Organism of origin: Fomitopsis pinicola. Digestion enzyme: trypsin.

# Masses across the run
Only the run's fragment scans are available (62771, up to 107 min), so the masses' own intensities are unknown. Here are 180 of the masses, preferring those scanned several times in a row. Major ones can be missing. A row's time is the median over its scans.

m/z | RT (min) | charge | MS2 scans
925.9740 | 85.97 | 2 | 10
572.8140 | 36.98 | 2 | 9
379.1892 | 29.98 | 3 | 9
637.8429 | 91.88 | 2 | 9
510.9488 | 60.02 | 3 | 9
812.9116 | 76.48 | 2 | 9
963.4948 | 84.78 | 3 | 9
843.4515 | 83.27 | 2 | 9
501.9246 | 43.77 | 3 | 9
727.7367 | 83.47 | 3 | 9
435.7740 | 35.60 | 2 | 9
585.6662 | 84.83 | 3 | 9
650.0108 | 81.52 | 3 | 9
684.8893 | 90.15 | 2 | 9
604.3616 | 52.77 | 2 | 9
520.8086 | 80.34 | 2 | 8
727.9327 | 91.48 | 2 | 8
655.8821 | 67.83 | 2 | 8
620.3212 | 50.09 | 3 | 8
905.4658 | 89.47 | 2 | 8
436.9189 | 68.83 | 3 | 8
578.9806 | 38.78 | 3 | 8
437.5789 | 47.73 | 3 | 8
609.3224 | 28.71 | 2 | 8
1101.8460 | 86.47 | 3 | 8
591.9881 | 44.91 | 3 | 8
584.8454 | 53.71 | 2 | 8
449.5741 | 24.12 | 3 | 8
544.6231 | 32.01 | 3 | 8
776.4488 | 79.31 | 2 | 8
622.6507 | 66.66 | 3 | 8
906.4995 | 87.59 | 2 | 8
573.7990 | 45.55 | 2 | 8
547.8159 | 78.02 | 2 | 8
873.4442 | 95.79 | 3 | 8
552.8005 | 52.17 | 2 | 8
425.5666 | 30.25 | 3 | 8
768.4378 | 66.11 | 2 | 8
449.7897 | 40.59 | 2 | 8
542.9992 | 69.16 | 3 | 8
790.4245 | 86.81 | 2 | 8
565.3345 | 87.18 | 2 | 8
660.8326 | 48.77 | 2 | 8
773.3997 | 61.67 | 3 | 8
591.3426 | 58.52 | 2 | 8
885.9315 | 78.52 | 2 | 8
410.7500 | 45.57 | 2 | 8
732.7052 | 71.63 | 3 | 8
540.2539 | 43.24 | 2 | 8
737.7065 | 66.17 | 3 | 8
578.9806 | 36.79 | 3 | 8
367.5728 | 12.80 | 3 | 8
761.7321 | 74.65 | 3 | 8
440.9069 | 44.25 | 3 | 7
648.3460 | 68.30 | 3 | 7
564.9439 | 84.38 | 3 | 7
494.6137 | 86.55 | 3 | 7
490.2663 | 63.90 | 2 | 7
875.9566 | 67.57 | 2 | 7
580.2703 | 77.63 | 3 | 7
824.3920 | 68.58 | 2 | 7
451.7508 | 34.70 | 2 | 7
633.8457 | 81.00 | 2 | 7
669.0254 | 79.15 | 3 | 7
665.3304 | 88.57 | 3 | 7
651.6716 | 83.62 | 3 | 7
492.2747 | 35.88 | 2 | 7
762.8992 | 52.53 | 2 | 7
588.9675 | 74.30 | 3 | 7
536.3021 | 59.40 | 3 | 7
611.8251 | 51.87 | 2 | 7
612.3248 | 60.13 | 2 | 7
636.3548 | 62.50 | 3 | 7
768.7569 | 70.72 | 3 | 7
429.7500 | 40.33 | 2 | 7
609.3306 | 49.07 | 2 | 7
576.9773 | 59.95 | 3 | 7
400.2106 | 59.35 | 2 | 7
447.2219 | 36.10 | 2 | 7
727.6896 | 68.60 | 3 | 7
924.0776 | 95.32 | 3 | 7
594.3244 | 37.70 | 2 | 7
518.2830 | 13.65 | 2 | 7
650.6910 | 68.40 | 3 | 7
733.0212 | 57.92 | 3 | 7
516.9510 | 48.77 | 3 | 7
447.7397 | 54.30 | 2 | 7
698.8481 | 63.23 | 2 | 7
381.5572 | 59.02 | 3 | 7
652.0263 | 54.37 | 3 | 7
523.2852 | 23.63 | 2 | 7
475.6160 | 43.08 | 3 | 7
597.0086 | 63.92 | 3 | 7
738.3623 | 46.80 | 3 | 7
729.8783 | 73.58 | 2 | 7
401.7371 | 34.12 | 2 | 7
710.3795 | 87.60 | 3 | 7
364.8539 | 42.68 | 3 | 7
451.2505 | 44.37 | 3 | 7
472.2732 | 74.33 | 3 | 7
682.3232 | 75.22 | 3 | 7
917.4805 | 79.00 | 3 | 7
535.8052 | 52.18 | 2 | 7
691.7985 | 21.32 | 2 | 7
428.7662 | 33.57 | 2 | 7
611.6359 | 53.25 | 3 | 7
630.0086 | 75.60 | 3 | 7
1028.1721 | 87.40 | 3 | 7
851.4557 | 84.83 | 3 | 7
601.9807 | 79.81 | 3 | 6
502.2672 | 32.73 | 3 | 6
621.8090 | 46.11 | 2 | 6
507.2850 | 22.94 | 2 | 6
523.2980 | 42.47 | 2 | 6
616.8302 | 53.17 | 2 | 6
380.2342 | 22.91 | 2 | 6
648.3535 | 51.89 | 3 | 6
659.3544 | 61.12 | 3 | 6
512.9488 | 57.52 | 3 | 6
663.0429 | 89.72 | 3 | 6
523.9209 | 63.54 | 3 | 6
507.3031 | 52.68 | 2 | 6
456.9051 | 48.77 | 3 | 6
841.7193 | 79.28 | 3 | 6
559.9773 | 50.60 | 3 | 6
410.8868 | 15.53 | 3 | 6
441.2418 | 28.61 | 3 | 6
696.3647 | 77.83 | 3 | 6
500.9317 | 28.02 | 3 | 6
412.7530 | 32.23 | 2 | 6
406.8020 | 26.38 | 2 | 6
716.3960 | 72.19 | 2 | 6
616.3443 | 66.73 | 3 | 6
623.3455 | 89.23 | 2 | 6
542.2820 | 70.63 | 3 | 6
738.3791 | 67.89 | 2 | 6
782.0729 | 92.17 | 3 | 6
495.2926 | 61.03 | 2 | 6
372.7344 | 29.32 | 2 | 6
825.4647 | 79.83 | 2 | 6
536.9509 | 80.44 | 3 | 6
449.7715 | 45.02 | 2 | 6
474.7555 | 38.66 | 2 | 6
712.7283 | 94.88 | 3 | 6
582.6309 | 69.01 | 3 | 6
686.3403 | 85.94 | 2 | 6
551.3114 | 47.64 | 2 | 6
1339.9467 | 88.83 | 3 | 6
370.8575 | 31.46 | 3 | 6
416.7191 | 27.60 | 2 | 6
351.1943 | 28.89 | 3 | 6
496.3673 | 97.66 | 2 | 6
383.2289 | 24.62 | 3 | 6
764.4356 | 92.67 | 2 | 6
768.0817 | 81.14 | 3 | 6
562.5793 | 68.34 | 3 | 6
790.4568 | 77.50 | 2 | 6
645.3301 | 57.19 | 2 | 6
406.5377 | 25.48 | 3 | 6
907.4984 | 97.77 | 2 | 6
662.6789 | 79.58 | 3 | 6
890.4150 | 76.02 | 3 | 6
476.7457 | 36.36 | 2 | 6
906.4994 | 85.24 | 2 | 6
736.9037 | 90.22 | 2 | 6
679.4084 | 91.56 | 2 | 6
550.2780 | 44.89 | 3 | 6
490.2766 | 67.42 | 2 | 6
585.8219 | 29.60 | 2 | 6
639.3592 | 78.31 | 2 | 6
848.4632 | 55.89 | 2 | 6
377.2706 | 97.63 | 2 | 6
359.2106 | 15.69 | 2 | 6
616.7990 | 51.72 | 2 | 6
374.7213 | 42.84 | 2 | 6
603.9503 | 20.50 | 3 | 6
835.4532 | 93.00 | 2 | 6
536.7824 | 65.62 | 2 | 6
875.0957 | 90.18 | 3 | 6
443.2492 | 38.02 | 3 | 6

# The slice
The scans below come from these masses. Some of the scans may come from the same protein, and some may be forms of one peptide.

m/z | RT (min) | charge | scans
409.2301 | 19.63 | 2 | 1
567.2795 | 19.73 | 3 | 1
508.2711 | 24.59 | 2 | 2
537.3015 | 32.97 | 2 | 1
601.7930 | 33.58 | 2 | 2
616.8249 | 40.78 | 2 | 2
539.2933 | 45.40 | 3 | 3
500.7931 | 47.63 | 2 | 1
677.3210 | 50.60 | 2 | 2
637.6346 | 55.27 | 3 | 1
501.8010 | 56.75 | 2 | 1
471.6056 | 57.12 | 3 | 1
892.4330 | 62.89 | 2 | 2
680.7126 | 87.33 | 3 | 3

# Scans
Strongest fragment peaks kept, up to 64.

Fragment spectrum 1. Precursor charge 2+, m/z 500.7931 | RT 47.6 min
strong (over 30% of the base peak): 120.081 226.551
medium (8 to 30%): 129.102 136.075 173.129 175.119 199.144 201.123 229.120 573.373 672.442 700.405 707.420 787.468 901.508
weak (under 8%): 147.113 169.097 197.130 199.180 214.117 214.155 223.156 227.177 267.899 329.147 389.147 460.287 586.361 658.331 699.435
Candidate: VNDVLTLAR
Match confidence: 99%
Assignments: 175.119 is y1 | 214.117 is b2 | 329.147 is b3 | 460.287 is y4 | 573.373 is y5 | 672.442 is y6 | 787.468 is y7 | 901.508 is y8

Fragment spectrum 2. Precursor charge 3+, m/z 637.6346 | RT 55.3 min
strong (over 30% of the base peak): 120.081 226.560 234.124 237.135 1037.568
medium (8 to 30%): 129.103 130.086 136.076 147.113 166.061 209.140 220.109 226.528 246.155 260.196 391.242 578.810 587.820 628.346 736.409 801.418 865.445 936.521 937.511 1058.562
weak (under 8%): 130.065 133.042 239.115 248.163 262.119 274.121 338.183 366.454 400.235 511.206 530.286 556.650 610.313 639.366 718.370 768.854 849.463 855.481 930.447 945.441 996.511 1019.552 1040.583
Candidate: NFLC(cam)GTC(cam)PHTLFTNTK
Match confidence: 90%
Assignments: 120.081 is F immonium | 129.103 is y1-H2O | 130.086 is y1-NH3 | 133.042 is C(cam) immonium | 147.113 is y1 | 234.124 is a2 | 248.163 is y2 | 262.119 is b2 | 610.313 is y5 | 768.854 is y13++ | 1058.562 is y9

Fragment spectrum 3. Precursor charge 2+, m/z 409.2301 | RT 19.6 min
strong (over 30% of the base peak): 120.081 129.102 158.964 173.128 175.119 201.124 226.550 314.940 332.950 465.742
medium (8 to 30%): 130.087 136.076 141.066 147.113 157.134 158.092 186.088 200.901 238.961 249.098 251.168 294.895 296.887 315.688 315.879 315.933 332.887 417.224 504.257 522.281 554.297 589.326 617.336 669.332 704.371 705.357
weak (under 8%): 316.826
Candidate: LSLSGGQR
Match confidence: 99%
Assignments: 158.092 is y1-NH3 | 173.128 is a2 | 175.119 is y1 | 201.124 is b2 | 417.224 is y4 | 504.257 is y5 | 617.336 is y6 | 704.371 is y7

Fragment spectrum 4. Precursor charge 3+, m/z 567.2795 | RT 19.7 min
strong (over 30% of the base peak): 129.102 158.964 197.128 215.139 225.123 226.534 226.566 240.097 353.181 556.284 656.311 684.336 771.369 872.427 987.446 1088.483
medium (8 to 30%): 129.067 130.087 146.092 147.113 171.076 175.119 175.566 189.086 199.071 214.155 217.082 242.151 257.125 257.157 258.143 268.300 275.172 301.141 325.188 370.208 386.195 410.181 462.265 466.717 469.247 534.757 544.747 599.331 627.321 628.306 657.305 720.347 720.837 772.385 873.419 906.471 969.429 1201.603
Candidate: ELQQLTDTSGASGHQK
Match confidence: 99%
Assignments: 129.067 is internal GA | 129.102 is y1-H2O | 130.087 is y1-NH3 | 147.113 is y1 | 171.076 is internal TS-H2O | 189.086 is internal TS | 199.071 is internal TD-H2O | 214.155 is internal LQ-CO | 215.139 is a2 | 217.082 is internal TD | 225.123 is b2-H2O | 242.151 is internal LQ | 257.125 is internal QQ | 258.143 is y2-NH3 | 275.172 is y2 | 353.181 is b3-H2O | 370.208 is internal LQQ | 386.195 is y8++ | 410.181 is internal SGHQ | 469.247 is y4 | 544.747 is y11++ | 556.284 is y5 | 627.321 is y6 | 656.311 is y13-H2O++ | 684.336 is y7 | 720.347 is y14-H2O++ | 720.837 is y14-NH3++ | 771.369 is y8 | 872.427 is y9 | 969.429 is y10-H2O | 987.446 is y10 | 1088.483 is y11 | 1201.603 is y12

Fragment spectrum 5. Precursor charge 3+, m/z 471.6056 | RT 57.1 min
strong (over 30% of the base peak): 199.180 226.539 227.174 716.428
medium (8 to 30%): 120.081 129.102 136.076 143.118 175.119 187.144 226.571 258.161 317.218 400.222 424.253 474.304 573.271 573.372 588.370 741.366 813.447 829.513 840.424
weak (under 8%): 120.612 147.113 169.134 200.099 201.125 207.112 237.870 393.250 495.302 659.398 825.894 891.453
Candidate: TIGHGAFGVVSLVR
Match confidence: 90%
Assignments: 120.081 is F immonium | 175.119 is y1 | 187.144 is a2 | 474.304 is y4 | 573.372 is y5 | 741.366 is b8

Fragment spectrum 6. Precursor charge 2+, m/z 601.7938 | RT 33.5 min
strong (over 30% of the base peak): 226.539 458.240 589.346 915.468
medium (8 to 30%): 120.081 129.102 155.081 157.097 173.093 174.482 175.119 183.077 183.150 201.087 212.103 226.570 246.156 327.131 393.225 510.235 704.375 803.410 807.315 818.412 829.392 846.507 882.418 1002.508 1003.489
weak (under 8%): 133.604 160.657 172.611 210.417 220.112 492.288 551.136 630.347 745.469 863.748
Candidate: EASPNDPVFAR
Match confidence: 99%
Assignments: 120.081 is F immonium | 173.093 is a2 | 175.119 is y1 | 183.077 is b2-H2O | 201.087 is b2 | 212.103 is internal PN | 246.156 is y2 | 327.131 is internal PND | 393.225 is y3 | 458.240 is y8++ | 492.288 is y4 | 589.346 is y5 | 704.375 is y6 | 818.412 is y7 | 915.468 is y8 | 1002.508 is y9

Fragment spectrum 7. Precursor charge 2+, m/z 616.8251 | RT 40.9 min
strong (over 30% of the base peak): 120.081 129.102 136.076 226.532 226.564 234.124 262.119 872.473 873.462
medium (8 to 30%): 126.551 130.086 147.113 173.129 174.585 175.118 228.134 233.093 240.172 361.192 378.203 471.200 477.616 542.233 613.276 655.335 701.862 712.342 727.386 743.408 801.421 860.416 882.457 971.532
Candidate: NFVAFHDAAIK
Match confidence: 90%
Assignments: 120.081 is F immonium | 129.102 is y1-H2O | 130.086 is y1-NH3 | 147.113 is y1 | 234.124 is a2 | 262.119 is b2 | 361.192 is b3 | 471.200 is internal AFHD | 801.421 is y7 | 872.473 is y8 | 971.532 is y9

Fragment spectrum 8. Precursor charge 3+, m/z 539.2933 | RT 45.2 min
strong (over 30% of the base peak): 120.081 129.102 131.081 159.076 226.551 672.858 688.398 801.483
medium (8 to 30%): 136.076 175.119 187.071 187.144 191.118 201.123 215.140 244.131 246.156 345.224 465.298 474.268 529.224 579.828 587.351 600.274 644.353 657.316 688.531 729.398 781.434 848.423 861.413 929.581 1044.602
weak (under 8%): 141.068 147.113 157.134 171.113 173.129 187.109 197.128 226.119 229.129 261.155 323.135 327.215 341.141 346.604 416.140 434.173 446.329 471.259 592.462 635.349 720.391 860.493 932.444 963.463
Candidate: SALGENDKITLEVAR
Match confidence: 99%
Assignments: 131.081 is a2 | 141.068 is b2-H2O | 159.076 is b2 | 171.113 is internal LG | 175.119 is y1 | 187.071 is internal GE | 187.144 is internal IT-CO | 197.128 is internal IT-H2O | 215.140 is internal IT | 229.129 is y2-NH3 | 244.131 is internal DK | 246.156 is y2 | 327.215 is y3-H2O | 345.224 is y3 | 416.140 is internal GEND | 465.298 is y8++ | 471.259 is internal NDKI | 474.268 is y4 | 579.828 is y10++ | 587.351 is y5 | 635.349 is y11-H2O++ | 644.353 is y11++ | 672.858 is y12++ | 688.398 is y6 | 720.391 is y13-H2O++ | 729.398 is y13++ | 801.483 is y7 | 929.581 is y8 | 1044.602 is y9

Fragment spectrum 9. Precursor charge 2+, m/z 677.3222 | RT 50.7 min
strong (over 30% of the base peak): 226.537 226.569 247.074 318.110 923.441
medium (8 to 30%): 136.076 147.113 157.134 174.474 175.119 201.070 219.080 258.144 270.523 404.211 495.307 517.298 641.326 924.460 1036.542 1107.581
Candidate: MDALYNEIQEK
Match confidence: 99%
Assignments: 136.076 is Y immonium | 147.113 is y1 | 219.080 is a2 | 247.074 is b2 | 258.144 is y2-H2O | 318.110 is b3 | 404.211 is y3 | 517.298 is y4 | 923.441 is y7 | 1036.542 is y8 | 1107.581 is y9

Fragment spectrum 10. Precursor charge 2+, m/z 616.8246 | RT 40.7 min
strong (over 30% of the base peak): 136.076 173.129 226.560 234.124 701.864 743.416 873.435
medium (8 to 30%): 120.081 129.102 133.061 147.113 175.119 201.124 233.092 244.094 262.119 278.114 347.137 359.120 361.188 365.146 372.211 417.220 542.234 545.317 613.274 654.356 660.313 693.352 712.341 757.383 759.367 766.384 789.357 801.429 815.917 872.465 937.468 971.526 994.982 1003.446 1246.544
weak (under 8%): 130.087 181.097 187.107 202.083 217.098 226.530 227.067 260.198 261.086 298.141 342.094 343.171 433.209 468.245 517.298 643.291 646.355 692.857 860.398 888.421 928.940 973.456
Same precursor as scan 7 and at about the same time. Recurring here: that scan's b2, b3, y1, y7, y8 and y9.
Candidate: NFVAFHDAAIK
Match confidence: 99%
Assignments: 120.081 is F immonium | 129.102 is y1-H2O | 130.087 is y1-NH3 | 147.113 is y1 | 234.124 is a2 | 260.198 is y2 | 262.119 is b2 | 361.188 is b3 | 517.298 is y5 | 654.356 is y6 | 801.429 is y7 | 872.465 is y8 | 971.526 is y9 | 973.456 is b9

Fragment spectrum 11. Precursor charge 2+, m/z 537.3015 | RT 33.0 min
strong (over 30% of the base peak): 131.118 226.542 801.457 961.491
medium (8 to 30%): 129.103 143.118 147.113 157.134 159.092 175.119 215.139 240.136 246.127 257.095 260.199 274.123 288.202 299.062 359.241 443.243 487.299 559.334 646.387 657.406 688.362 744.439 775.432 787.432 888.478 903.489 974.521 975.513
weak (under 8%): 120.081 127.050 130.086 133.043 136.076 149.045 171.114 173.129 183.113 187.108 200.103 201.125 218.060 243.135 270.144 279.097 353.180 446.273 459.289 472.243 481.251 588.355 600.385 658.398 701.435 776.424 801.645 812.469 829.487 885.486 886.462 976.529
Candidate: VAQESLSALR
Match confidence: 99%
Assignments: 143.118 is a2 | 171.114 is b2 | 175.119 is y1 | 288.202 is y2 | 359.241 is y3 | 443.243 is y8-H2O++ | 446.273 is y4 | 646.387 is y6 | 775.432 is y7 | 885.486 is y8-H2O | 886.462 is y8-NH3 | 903.489 is y8 | 974.521 is y9

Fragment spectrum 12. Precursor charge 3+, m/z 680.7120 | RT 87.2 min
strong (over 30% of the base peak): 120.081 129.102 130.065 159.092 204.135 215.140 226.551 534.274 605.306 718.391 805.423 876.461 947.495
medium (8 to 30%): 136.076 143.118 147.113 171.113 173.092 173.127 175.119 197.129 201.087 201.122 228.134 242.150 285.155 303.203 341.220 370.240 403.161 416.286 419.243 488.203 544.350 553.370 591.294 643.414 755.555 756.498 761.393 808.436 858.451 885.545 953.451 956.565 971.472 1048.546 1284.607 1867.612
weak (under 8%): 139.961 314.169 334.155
Candidate: EILQKEDDLAEIVQLVGK
Match confidence: 99%
Assignments: 129.102 is y1-H2O | 147.113 is y1 | 204.135 is y2 | 215.140 is a2 | 303.203 is y3 | 314.169 is internal LAE | 341.220 is internal IVQ | 370.240 is y7-NH3++ | 416.286 is y4 | 488.203 is internal KEDD | 534.274 is b9-NH3++ | 544.350 is y5 | 643.414 is y6 | 756.498 is y7 | 885.545 is y8 | 947.495 is b17++ | 953.451 is b8-H2O | 956.565 is y9 | 971.472 is b8 | 1284.607 is b11
Likely also present: LKQQYFWTAASLADIMR, charge 3, m/z 681.36; its peaks: 175.119 is y1 | 419.243 is y3 | 605.306 is y5 | 718.391 is y6 | 805.423 is y7 | 808.436 is b6 | 876.461 is y8 | 1048.546 is y10

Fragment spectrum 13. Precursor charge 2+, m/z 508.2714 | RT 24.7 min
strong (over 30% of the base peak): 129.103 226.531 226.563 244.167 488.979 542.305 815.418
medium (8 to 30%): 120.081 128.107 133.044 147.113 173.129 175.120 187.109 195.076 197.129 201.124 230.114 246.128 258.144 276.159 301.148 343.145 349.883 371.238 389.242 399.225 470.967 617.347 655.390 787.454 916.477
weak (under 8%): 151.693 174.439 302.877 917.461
Candidate: VTC(cam)LGNPVR
Match confidence: 99%
Assignments: 133.044 is C(cam) immonium | 173.129 is a2 | 175.120 is y1 | 201.124 is b2 | 343.145 is b3-H2O | 371.238 is y3 | 542.305 is y5 | 655.390 is y6 | 815.418 is y7 | 916.477 is y8

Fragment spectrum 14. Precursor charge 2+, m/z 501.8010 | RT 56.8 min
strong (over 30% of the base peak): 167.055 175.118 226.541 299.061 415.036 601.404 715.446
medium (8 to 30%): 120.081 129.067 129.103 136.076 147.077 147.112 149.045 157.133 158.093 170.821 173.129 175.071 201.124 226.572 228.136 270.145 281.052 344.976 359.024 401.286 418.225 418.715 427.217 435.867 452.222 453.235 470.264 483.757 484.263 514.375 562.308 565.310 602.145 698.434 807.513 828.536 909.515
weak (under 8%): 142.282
Candidate: SSINSLLLR
Match confidence: 99%
Assignments: 147.077 is a2 | 158.093 is y1-NH3 | 175.071 is b2 | 175.118 is y1 | 270.145 is b3-H2O | 401.286 is y3 | 514.375 is y4 | 601.404 is y5 | 715.446 is y6 | 828.536 is y7

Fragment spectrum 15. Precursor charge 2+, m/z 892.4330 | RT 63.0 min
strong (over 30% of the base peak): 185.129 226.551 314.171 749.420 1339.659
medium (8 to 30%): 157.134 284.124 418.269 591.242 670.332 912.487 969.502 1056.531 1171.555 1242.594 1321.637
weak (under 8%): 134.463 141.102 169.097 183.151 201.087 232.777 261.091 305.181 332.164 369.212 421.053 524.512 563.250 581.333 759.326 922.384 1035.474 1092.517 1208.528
Candidate: LAEMPADSGYPAYLGTK
Match confidence: 99%
Assignments: 141.102 is internal PA-CO | 157.134 is a2 | 169.097 is internal PA | 185.129 is b2 | 201.087 is internal AE | 261.091 is internal EM | 284.124 is internal PAD | 305.181 is y3 | 314.171 is b3 | 418.269 is y4 | 581.333 is y5 | 591.242 is internal PADSGY | 670.332 is y13++ | 749.420 is y7 | 912.487 is y8 | 969.502 is y9 | 1056.531 is y10 | 1171.555 is y11 | 1242.594 is y12 | 1321.637 is y13-H2O | 1339.659 is y13

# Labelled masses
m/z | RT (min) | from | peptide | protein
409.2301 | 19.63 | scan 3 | LSLSGGQR | P-loop containing nucleoside triphosphate hydrolase protein (S8DVJ1)
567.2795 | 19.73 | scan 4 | ELQQLTDTSGASGHQK | U1 snRNP protein (S8ELS9)
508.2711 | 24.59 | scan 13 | VTC(cam)LGNPVR | V-type proton ATPase catalytic subunit A (S8FXR3)
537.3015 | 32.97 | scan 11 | VAQESLSALR | P-loop containing nucleoside triphosphate hydrolase protein (S8DVJ1)
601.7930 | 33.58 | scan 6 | EASPNDPVFAR | U1 snRNP protein (S8ELS9)
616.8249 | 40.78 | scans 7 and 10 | NFVAFHDAAIK | V-type proton ATPase catalytic subunit A (S8FXR3)
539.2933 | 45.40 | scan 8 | SALGENDKITLEVAR | V-type proton ATPase catalytic subunit A (S8FXR3)
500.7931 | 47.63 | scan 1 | VNDVLTLAR | P-loop containing nucleoside triphosphate hydrolase protein (S8DVJ1)
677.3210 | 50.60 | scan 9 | MDALYNEIQEK | V-type proton ATPase catalytic subunit A (S8FXR3)
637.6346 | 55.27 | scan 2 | NFLC(cam)GTC(cam)PHTLFTNTK | U1 snRNP protein (S8ELS9)
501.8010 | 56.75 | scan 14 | SSINSLLLR | P-loop containing nucleoside triphosphate hydrolase protein (S8DVJ1)
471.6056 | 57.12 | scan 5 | TIGHGAFGVVSLVR | non-specific serine/threonine protein kinase (S8F7V8)
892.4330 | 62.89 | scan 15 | LAEMPADSGYPAYLGTK | V-type proton ATPase catalytic subunit A (S8FXR3)
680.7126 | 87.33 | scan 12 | EILQKEDDLAEIVQLVGK | V-type proton ATPase catalytic subunit A (S8FXR3)

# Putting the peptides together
- Scans 1, 3, 11 and 14: 4 peptides of P-loop containing nucleoside triphosphate hydrolase protein (FOMPIDRAFT_160922, S8DVJ1, Fomitopsis schrenkii). These scans cover residues 168-177, 196-204, 348-356 and 440-447 of its 575 residues.
- Scans 2, 4 and 6: 3 peptides of U1 snRNP protein (FOMPIDRAFT_1110391, S8ELS9, Fomitopsis schrenkii). These scans cover residues 38-53, 76-86 and 176-191 of its 297 residues.
- Scans 7, 8, 9, 10, 12, 13 and 15: 6 peptides of V-type proton ATPase catalytic subunit A (FOMPIDRAFT_148267, S8FXR3, Fomitopsis schrenkii). These scans cover residues 371-387, 398-406, 487-519, 549-559 and 601-611 of its 617 residues.